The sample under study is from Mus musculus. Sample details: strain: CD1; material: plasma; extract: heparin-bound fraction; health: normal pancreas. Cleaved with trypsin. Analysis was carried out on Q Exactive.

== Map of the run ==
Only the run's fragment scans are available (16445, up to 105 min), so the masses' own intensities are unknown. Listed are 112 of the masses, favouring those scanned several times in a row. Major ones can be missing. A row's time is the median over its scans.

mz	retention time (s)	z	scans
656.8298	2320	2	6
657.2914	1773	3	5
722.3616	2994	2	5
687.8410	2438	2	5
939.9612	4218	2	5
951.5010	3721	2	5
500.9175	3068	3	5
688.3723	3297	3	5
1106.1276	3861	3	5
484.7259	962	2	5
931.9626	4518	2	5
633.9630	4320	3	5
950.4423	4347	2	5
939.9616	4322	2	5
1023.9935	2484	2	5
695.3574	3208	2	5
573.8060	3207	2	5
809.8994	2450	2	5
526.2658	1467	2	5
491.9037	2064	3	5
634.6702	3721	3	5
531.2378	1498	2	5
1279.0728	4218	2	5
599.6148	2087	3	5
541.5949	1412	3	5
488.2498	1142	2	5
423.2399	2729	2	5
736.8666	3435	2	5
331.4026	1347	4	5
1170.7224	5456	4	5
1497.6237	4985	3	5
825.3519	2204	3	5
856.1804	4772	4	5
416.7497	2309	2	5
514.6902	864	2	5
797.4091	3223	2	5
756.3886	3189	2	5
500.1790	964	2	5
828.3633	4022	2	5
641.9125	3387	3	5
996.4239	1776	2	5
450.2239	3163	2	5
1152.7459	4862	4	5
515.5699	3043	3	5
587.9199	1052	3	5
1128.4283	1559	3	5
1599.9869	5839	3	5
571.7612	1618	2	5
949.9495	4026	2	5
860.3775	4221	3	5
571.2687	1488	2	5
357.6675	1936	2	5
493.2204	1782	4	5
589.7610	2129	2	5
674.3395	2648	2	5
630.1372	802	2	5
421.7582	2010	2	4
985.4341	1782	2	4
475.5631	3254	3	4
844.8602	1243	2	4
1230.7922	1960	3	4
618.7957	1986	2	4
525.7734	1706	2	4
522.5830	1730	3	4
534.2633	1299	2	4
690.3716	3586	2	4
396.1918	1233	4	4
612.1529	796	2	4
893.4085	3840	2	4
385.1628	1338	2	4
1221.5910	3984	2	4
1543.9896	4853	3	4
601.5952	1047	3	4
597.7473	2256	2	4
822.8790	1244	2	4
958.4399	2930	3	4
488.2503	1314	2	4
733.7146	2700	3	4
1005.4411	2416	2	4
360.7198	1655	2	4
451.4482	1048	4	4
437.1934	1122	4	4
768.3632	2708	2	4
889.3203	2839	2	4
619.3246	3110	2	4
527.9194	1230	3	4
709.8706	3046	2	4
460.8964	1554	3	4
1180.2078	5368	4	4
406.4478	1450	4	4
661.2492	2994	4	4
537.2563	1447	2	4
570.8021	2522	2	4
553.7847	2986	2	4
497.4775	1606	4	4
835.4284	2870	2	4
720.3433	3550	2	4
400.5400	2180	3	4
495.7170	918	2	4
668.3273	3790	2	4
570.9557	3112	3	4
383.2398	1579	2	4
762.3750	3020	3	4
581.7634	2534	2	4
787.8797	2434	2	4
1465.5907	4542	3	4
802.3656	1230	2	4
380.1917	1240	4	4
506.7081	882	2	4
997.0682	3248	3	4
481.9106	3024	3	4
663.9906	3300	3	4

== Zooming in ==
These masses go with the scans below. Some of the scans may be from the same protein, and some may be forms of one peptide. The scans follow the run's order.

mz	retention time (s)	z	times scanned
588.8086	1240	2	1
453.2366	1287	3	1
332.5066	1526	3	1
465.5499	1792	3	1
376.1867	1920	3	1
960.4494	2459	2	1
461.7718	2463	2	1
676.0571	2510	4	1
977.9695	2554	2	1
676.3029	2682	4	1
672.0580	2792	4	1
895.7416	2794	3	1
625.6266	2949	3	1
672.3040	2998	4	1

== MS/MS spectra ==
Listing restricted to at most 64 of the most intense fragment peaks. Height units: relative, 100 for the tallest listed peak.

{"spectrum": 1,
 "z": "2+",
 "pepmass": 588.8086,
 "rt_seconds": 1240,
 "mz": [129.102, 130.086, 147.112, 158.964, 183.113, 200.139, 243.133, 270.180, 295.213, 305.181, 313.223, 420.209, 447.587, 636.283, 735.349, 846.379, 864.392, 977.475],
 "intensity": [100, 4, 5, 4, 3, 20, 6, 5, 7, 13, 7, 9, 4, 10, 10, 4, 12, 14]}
Potential peptides:
- AKIEVSEDGTK - 0.99
Source protein: Glia-derived nexin (Serpine2, Q07235)
Peak annotations:
y1 147.112
y3 305.181
y4 420.209
y6 636.283
y7 735.349
y8 864.392
y9 977.475
b2 200.139
b3 313.223
y1-H2O 129.102
y1-NH3 130.086
y8-H2O 846.379
b2-NH3 183.113
b3-H2O 295.213
IE internal 243.133

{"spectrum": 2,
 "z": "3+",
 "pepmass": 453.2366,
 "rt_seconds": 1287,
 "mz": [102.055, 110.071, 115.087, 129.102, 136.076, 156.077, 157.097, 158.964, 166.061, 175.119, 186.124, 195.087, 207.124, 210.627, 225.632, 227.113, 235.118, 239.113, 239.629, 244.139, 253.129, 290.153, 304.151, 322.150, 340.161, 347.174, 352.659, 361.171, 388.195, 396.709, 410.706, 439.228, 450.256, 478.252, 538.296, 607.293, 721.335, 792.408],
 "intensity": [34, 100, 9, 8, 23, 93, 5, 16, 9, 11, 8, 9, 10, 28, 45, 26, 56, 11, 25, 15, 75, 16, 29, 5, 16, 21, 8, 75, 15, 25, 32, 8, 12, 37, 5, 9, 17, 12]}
Potential peptides:
- SRPHENVVVSPH - 0.99
Source protein: Glia-derived nexin (Serpine2, Q07235)
Peak annotations:
y1 156.077
y2 253.129
y3 340.161
y4 439.228
y5 538.296
b2 244.139
b4 478.252
b4^2 239.629
b5 607.293
b5^2 304.151
b6 721.335
b6^2 361.171
b7^2 410.706
y2-H2O 235.118
y3-H2O 322.150
b2-NH3 227.113
b6-NH3^2 352.659
a4 450.256
Imm-E 102.055
Imm-H 110.071

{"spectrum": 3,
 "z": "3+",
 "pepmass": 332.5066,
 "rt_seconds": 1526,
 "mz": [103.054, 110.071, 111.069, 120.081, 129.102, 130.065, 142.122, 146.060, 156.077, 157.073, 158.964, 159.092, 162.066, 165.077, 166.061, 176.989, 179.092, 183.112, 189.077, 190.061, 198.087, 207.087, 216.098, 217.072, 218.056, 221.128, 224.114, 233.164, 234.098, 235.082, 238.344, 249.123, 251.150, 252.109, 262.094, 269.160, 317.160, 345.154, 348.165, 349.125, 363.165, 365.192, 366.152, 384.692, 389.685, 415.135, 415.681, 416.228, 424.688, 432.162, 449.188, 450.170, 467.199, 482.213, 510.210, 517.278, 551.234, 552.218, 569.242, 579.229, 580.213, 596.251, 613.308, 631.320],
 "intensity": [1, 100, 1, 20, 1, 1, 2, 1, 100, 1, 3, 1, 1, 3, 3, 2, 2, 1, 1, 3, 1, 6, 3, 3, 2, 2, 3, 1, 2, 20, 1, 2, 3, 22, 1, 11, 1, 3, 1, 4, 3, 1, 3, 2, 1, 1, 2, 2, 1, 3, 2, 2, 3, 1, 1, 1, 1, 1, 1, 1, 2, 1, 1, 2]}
Potential peptides:
- LNHNTFIH - 0.99
Source protein: Complement factor H-related 1 (Cfhr1, Q61406)
Peak annotations:
y1 156.077
y2 269.160
y3 416.228
y4 517.278
y5 631.320
y6^2 384.692
b3 365.192
y2-H2O 251.150
y5-H2O 613.308
b3-NH3 348.165
NT-H2O internal 198.087
NT internal 216.098
TF-CO internal 221.128
NH-CO internal 224.114
TF internal 249.123
NH internal 252.109
NTF-H2O internal 345.154
NTF internal 363.165
NHN internal 366.152
NHNT internal 467.199
Imm-H 110.071
Imm-F 120.081

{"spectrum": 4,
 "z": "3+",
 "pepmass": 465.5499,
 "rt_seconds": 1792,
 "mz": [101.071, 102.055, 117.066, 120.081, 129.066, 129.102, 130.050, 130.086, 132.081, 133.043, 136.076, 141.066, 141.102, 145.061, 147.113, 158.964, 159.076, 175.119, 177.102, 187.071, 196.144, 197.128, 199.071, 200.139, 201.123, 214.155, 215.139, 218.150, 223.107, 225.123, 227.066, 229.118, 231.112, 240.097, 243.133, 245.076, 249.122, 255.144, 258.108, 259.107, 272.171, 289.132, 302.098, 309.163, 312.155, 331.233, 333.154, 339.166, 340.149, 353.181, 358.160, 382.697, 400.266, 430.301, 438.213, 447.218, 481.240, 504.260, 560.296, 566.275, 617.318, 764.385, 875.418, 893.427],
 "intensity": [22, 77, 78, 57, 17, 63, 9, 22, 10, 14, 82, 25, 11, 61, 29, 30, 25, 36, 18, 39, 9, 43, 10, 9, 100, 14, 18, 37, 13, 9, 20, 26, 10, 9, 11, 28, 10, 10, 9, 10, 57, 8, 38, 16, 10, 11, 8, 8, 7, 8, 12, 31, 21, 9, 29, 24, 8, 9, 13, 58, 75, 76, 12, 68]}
Potential peptides:
- SGEDIEFGC[Carbamidomethyl]KPR - 0.99
Source protein: Complement factor H-related 1 (Cfhr1, Q61406)
Peak annotations:
y1 175.119
y2 272.171
y3 400.266
y4 560.296
y5 617.318
y5^2 309.163
y6 764.385
y6^2 382.697
y7 893.427
y7^2 447.218
b2 145.061
y2-NH3 255.144
y7-H2O 875.418
y7-H2O^2 438.213
a2 117.066
GED internal 302.098
EDI-H2O internal 340.149
EDI internal 358.160
Imm-E 102.055
Imm-F 120.081
Imm-C(cam) 133.043

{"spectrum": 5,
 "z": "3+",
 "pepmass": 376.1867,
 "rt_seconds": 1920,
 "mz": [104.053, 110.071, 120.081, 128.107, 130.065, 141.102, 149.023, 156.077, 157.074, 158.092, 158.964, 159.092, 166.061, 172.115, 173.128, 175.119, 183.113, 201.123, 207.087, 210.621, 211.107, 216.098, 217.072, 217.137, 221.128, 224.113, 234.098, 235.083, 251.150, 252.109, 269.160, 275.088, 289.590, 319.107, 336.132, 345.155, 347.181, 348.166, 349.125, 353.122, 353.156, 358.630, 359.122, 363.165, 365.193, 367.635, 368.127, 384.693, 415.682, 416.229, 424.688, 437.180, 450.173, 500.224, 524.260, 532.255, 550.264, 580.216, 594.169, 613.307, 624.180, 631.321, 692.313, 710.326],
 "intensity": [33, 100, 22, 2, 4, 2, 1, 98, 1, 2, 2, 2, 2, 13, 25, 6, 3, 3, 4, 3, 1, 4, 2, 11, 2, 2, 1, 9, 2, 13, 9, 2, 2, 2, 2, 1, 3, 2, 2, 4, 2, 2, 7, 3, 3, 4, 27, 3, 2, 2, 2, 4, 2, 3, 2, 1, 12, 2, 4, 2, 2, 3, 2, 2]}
Against scan 3, the neutral mass is about 131.04 Da heavier. Recurring here: that scan's y1, y2, y3, y5 and y6^2.
Potential peptides:
- MLNHNTFIH - 0.98
Source protein: Complement factor H-related 1 (Cfhr1, Q61406)
Peak annotations:
y1 156.077
y2 269.160
y3 416.229
y5 631.321
y6^2 384.693
y2-H2O 251.150
y5-H2O 613.307
a2 217.137
NT internal 216.098
NH-CO internal 224.113
NH internal 252.109
NTF-H2O internal 345.155
HNT internal 353.156
NTF internal 363.165
LNH internal 365.193
HNTF internal 500.224
Imm-M 104.053
Imm-H 110.071
Imm-F 120.081

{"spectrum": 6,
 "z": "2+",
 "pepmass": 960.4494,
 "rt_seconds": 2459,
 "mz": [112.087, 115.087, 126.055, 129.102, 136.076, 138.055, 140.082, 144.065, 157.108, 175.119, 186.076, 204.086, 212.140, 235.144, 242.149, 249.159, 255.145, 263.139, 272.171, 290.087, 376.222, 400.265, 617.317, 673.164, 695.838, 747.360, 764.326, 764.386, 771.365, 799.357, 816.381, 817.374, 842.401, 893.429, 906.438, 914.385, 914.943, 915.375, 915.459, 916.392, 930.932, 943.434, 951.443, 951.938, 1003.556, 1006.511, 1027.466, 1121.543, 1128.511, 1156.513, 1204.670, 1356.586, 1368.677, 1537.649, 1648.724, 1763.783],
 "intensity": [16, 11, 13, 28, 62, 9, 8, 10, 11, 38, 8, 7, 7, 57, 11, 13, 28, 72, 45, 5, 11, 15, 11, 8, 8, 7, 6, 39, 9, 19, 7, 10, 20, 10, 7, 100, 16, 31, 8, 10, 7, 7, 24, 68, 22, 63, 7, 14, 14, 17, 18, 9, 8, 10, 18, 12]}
Compared with scan 4, the neutral mass is about 525.26 Da heavier. Shared peaks include that scan's y1, y2, y3, y5, y6 and y7.
Potential peptides:
- VYIQSGEDIEFGC[Carbamidomethyl]KPR + a sodium ion in place of a proton (+21.982 Da) (site open) - 0.90
Source protein: Complement factor H-related 1 (Cfhr1, Q61406)
Peak annotations:
y1 175.119
y2 272.171
y3 400.265
y5 617.317
y6 764.386
y7 893.429
y8 1006.511
y9 1121.543
b2 263.139
b3 376.222
b7 799.357
b8 914.385
b9 1027.466
b10 1156.513
b14 1648.724
y1-H2O 157.108
y2-NH3 255.145
y6-NH3 747.360
y13-NH3^2 764.326
a2 235.144
a7 771.365
a10 1128.511
parent-H2O^2 951.443
parent-NH3^2 951.938
IQ internal 242.149
Imm-R-NH3 112.087
Imm-Y 136.076

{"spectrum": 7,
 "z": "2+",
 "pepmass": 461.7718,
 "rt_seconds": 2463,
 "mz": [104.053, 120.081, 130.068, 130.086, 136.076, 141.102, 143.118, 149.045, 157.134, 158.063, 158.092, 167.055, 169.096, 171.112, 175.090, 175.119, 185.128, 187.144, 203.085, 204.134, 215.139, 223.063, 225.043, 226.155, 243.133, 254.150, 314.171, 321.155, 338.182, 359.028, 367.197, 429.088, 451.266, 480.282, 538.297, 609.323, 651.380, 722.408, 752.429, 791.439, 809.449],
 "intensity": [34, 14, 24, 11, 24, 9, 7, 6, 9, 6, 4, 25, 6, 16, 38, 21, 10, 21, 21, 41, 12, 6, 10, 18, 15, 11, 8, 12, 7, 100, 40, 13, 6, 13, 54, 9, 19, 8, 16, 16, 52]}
Potential peptides:
- IGTISLYR - 0.99
Source protein: Transmembrane protein 132C (Tmem132c, Q8CEF9)
Peak annotations:
y1 175.119
y2 338.182
y3 451.266
y4 538.297
y5 651.380
y6 752.429
y7 809.449
b2 171.112
y1-NH3 158.092
y2-NH3 321.155
y7-H2O 791.439
b3-H2O 254.150
a2 143.118
Imm-Y 136.076

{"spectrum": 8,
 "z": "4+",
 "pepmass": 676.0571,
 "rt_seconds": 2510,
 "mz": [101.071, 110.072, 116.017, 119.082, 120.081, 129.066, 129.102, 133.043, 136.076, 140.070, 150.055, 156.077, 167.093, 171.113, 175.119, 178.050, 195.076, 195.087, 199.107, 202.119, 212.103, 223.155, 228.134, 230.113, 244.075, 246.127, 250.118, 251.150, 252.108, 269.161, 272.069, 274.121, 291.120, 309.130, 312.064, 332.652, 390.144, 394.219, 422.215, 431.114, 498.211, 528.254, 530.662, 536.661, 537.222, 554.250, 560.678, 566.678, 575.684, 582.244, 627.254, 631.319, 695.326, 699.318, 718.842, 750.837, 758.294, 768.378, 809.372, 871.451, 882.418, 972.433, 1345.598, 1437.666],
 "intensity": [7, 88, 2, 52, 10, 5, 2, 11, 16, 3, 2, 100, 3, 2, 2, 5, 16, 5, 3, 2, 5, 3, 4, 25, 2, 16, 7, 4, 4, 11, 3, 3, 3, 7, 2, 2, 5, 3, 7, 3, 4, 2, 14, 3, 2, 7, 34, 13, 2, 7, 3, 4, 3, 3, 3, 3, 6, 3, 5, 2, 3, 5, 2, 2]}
Compared with scan 5, this peptide measures about 1574.66 Da heavier. The peaks in common include scan 5's y1, y2 and y5.
Potential peptides:
- TQC[Carbamidomethyl]INGHINYPTC[Carbamidomethyl]M[Oxidation]LNHNTFIH - 0.90
Source protein: Complement factor H-related 1 (Cfhr1, Q61406)
Peak annotations:
y1 156.077
y2 269.161
y5 631.319
y6 768.378
y7 882.418
y12^2 750.837
b2 230.113
b3 390.144
y2-H2O 251.150
y12-CH4SO^2 718.842
b2-H2O 212.103
a2 202.119
GH-CO internal 167.093
PT-CO internal 171.113
GH internal 195.087
PT internal 199.107
IN internal 228.134
C[Carbamidomethyl]I-CO internal 246.127
NH internal 252.108
C[Carbamidomethyl]I internal 274.121
NGH internal 309.130
INGH internal 422.215
HINY internal 528.254
Imm-Q 101.071
Imm-H 110.072
Imm-F 120.081
Imm-C(cam) 133.043
Imm-Y 136.076

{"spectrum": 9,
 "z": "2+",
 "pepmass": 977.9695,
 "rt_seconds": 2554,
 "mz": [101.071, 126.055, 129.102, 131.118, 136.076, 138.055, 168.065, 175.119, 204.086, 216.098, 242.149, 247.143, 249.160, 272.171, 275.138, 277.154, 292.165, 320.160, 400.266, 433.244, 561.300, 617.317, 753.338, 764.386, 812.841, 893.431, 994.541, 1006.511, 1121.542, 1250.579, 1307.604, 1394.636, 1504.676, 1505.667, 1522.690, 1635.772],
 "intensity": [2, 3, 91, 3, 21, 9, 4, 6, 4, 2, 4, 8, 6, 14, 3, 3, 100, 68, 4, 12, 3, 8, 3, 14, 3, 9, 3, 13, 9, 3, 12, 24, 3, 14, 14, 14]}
Relative to scan 6, the neutral mass is about 35.04 Da heavier. Recurring here: scan 6's y1, y2, y3, y5, y6, y7, y8 and y9.
Potential peptides:
- [Carbamidomethyl]-VYIQSGEDIEFGC[Carbamidomethyl]KPR - 0.70
Source protein: Complement factor H-related 1 (Cfhr1, Q61406), if the peptide is right
Peak annotations:
y1 175.119
y2 272.171
y3 400.266
y5 617.317
y6 764.386
y7 893.431
y8 1006.511
y9 1121.542
y10 1250.579
y11 1307.604
y12 1394.636
y13 1522.690
y14 1635.772
b2 320.160
b3 433.244
b4 561.300
y13-H2O 1504.676
y13-NH3 1505.667
y13-NH3^2 753.338
a1 129.102
a2 292.165
QS internal 216.098
IQ internal 242.149
YI-CO internal 249.160
YI internal 277.154
Imm-Q 101.071
Imm-Y 136.076

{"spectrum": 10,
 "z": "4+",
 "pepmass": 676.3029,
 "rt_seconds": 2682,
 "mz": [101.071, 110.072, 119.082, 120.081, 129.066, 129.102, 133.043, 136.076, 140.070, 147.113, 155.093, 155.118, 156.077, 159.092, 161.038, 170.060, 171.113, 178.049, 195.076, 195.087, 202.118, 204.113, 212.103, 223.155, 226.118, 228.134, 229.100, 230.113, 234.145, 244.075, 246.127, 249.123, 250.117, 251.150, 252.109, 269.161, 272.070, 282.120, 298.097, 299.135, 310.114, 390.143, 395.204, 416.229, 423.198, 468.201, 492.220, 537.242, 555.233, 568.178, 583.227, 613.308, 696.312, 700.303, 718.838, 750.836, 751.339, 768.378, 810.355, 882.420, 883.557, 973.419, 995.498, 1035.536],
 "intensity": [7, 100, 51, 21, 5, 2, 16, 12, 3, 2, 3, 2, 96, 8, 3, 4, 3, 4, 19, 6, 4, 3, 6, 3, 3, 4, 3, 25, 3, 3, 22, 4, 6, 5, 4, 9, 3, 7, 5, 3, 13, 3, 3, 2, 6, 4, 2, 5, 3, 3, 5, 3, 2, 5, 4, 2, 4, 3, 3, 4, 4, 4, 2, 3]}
Relative to scan 8, the neutral mass is about 0.98 Da heavier. Shared peaks include that scan's b2, b3, y1, y2, y6, y7 and y12^2.
Potential peptides:
- TQC[Carbamidomethyl]IN[Deamidated]GHINYPTC[Carbamidomethyl]M[Oxidation]LNHNTFIH - 0.70
- TQC[Carbamidomethyl]INGHIN[Deamidated]YPTC[Carbamidomethyl]M[Oxidation]LNHNTFIH - 0.15
Source protein: Complement factor H-related 1 (Cfhr1, Q61406)
Peak annotations for the first candidate:
y1 156.077
y2 269.161
y3 416.229
y6 768.378
y7 882.420
y8 995.498
y12^2 750.836
b2 230.113
b3 390.143
y2-H2O 251.150
y5-H2O 613.308
y12-CH4SO^2 718.838
b2-H2O 212.103
a2 202.118
GH internal 195.087
IN internal 228.134
TF internal 249.123
NH internal 252.109
N[Deamidated]GH internal 310.114
IN[Deamidated]GH internal 423.198
Imm-Q 101.071
Imm-H 110.072
Imm-F 120.081
Imm-C(cam) 133.043
Imm-Y 136.076
y12^2 isotope 751.339

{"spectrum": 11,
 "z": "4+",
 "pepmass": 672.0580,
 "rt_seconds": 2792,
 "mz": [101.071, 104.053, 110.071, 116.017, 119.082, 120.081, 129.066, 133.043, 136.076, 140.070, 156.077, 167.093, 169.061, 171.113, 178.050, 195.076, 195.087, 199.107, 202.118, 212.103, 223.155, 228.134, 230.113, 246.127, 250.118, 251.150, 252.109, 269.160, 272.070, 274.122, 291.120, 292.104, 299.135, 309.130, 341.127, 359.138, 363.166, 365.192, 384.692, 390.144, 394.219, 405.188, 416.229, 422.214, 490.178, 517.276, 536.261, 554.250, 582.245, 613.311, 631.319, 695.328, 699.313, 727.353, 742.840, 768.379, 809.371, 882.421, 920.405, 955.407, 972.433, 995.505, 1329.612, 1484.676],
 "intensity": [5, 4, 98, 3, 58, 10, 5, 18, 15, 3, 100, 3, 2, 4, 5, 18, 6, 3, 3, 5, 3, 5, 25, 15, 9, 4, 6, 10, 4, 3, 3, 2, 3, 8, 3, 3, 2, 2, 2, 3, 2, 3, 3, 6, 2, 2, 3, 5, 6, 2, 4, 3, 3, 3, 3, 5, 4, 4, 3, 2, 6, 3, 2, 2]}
Compared with scan 8, this peptide measures about 16.00 Da lighter. Recurring here: that scan's b2, b3, y1, y2, y5, y6 and y7. Shifted by that mass, divided by the ion's charge: scan 8's y12^2 to 742.840.
Potential peptides:
- TQC[Carbamidomethyl]INGHINYPTC[Carbamidomethyl]MLNHNTFIH - 0.99
Source protein: Complement factor H-related 1 (Cfhr1, Q61406)
Peak annotations:
y1 156.077
y2 269.160
y3 416.229
y4 517.276
y5 631.319
y6 768.379
y6^2 384.692
y7 882.421
y8 995.505
y12 1484.676
y12^2 742.840
b2 230.113
b3 390.144
y2-H2O 251.150
y5-H2O 613.311
b2-H2O 212.103
a2 202.118
GH-CO internal 167.093
PT-CO internal 171.113
GH internal 195.087
PT internal 199.107
IN internal 228.134
C[Carbamidomethyl]I-CO internal 246.127
NH internal 252.109
C[Carbamidomethyl]I internal 274.122
NGH internal 309.130
PTC[Carbamidomethyl]-H2O internal 341.127
PTC[Carbamidomethyl] internal 359.138
NTF internal 363.166
HIN internal 365.192
INGH internal 422.214
PTC[Carbamidomethyl]M internal 490.178
Imm-Q 101.071
Imm-M 104.053
Imm-H 110.071
Imm-F 120.081
Imm-C(cam) 133.043
Imm-Y 136.076

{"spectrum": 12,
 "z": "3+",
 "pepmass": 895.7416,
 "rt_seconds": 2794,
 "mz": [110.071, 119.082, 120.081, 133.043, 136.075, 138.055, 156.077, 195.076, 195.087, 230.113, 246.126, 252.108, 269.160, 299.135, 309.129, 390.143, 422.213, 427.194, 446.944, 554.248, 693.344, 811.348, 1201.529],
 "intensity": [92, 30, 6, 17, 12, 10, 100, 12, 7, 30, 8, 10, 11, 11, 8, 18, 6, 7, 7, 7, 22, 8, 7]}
Same neutral mass as scan 11, in a different charge state and at about the same time. The peaks in common include scan 11's b2, b3, y1 and y2.
Potential peptides:
- TQC[Carbamidomethyl]INGHINYPTC[Carbamidomethyl]MLNHNTFIH - 0.90
Source protein: Complement factor H-related 1 (Cfhr1, Q61406)
Peak annotations:
y1 156.077
y2 269.160
b2 230.113
b3 390.143
b7 811.348
b10 1201.529
GH internal 195.087
NH internal 252.108
NGH internal 309.129
INGH internal 422.213
Imm-H 110.071
Imm-F 120.081
Imm-C(cam) 133.043
Imm-Y 136.075

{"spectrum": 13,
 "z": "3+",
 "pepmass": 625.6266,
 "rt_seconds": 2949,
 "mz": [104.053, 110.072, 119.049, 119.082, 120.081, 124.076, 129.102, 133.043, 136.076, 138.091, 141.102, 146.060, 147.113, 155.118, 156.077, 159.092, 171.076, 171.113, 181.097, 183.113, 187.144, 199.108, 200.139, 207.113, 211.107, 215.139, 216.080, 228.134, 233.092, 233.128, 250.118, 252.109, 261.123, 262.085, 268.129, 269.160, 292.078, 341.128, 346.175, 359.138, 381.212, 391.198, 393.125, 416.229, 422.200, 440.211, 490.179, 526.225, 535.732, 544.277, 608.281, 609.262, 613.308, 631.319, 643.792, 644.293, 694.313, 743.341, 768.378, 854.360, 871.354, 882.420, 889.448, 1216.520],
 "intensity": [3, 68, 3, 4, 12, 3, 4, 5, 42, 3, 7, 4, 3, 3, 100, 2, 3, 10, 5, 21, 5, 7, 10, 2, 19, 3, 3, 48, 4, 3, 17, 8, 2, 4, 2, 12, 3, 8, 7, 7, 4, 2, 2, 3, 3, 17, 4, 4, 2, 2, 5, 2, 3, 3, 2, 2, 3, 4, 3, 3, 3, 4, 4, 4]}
Relative to scan 5, this peptide measures about 748.32 Da heavier. The peaks in common include that scan's y1, y2, y3 and y5.
Potential peptides:
- INYPTC[Carbamidomethyl]MLNHNTFIH - 0.99
Source protein: Complement factor H-related 1 (Cfhr1, Q61406)
Peak annotations:
y1 156.077
y2 269.160
y3 416.229
y5 631.319
y6 768.378
y7 882.420
y10^2 643.792
y11^2 694.313
b2 228.134
b3 391.198
y5-H2O 613.308
b2-NH3 211.107
a2 200.139
PT-CO internal 171.113
PT-H2O internal 181.097
PT internal 199.108
YP-CO internal 233.128
NH internal 252.109
YP internal 261.123
TC[Carbamidomethyl] internal 262.085
C[Carbamidomethyl]M internal 292.078
PTC[Carbamidomethyl]-H2O internal 341.128
PTC[Carbamidomethyl] internal 359.138
TC[Carbamidomethyl]M internal 393.125
PTC[Carbamidomethyl]M internal 490.179
Imm-M 104.053
Imm-H 110.072
Imm-F 120.081
Imm-C(cam) 133.043
Imm-Y 136.076
y10^2 isotope 644.293

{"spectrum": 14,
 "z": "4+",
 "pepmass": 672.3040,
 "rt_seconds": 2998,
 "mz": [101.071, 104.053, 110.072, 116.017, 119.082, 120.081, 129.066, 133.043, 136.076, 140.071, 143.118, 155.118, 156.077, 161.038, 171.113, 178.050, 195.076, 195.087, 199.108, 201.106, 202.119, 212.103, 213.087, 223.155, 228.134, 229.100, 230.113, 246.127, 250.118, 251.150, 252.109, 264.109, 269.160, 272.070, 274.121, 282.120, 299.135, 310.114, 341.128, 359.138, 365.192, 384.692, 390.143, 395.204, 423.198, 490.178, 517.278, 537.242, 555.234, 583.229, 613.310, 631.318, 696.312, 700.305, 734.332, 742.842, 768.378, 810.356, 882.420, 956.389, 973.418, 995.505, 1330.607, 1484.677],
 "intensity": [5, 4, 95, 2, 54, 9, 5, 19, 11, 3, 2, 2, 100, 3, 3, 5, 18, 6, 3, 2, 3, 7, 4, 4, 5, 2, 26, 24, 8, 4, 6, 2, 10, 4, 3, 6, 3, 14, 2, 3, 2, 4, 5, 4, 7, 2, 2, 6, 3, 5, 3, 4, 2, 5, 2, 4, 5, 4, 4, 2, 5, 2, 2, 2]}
Relative to scan 12, this peptide measures about 0.98 Da heavier. The peaks in common include scan 12's b2, b3, y1 and y2.
Potential peptides:
- TQC[Carbamidomethyl]IN[Deamidated]GHINYPTC[Carbamidomethyl]MLNHNTFIH - 0.70
- TQC[Carbamidomethyl]INGHIN[Deamidated]YPTC[Carbamidomethyl]MLNHNTFIH - 0.15
Source protein: Complement factor H-related 1 (Cfhr1, Q61406)
Peak annotations for the first candidate:
y1 156.077
y2 269.160
y4 517.278
y5 631.318
y6 768.378
y6^2 384.692
y7 882.420
y8 995.505
y12 1484.677
y12^2 742.842
b2 230.113
b3 390.143
y2-H2O 251.150
y5-H2O 613.310
y12-NH3^2 734.332
b2-H2O 212.103
b2-NH3 213.087
a2 202.119
PT-CO internal 171.113
GH internal 195.087
PT internal 199.108
IN internal 228.134
C[Carbamidomethyl]I-CO internal 246.127
NH internal 252.109
C[Carbamidomethyl]I internal 274.121
N[Deamidated]GH internal 310.114
PTC[Carbamidomethyl]-H2O internal 341.128
PTC[Carbamidomethyl] internal 359.138
HIN internal 365.192
IN[Deamidated]GH internal 423.198
PTC[Carbamidomethyl]M internal 490.178
Imm-Q 101.071
Imm-M 104.053
Imm-H 110.072
Imm-F 120.081
Imm-C(cam) 133.043
Imm-Y 136.076

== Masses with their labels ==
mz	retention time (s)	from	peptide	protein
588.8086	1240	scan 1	AKIEVSEDGTK	Serpine2
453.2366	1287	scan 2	SRPHENVVVSPH	Serpine2
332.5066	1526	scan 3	LNHNTFIH	Cfhr1
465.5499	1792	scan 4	SGEDIEFGC[Carbamidomethyl]KPR	Cfhr1
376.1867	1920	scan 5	MLNHNTFIH	Cfhr1
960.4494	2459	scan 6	VYIQSGEDIEFGC[Carbamidomethyl]KPR and a sodium ion in place of a proton (+21.982 Da), position not fixed by the fragments	Cfhr1
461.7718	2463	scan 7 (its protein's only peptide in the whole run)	IGTISLYR	Tmem132c (rests on one peptide)
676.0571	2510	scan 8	TQC[Carbamidomethyl]INGHINYPTC[Carbamidomethyl]M[Oxidation]LNHNTFIH	Cfhr1
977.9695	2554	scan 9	[Carbamidomethyl]-VYIQSGEDIEFGC[Carbamidomethyl]KPR (uncertain)	Cfhr1, if the peptide is right
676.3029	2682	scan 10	TQC[Carbamidomethyl]IN[Deamidated]GHINYPTC[Carbamidomethyl]M[Oxidation]LNHNTFIH (uncertain)	Cfhr1
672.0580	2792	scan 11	TQC[Carbamidomethyl]INGHINYPTC[Carbamidomethyl]MLNHNTFIH	Cfhr1
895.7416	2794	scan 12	TQC[Carbamidomethyl]INGHINYPTC[Carbamidomethyl]MLNHNTFIH	Cfhr1
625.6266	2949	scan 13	INYPTC[Carbamidomethyl]MLNHNTFIH	Cfhr1
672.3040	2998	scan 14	TQC[Carbamidomethyl]IN[Deamidated]GHINYPTC[Carbamidomethyl]MLNHNTFIH (uncertain)	Cfhr1

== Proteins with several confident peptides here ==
- Scans 1 and 2: 2 peptides of Glia-derived nexin (Serpine2, Q07235). These scans cover residues 45-56 and 342-352 of its 397 residues.
- Scans 3, 4, 5, 6, 8, 10, 11, 12, 13 and 14: 6 peptides of Complement factor H-related 1 (Cfhr1, Q61406). These scans cover residues 295-310 and 322-343 of its 343 residues. Scan 9 may belong here too.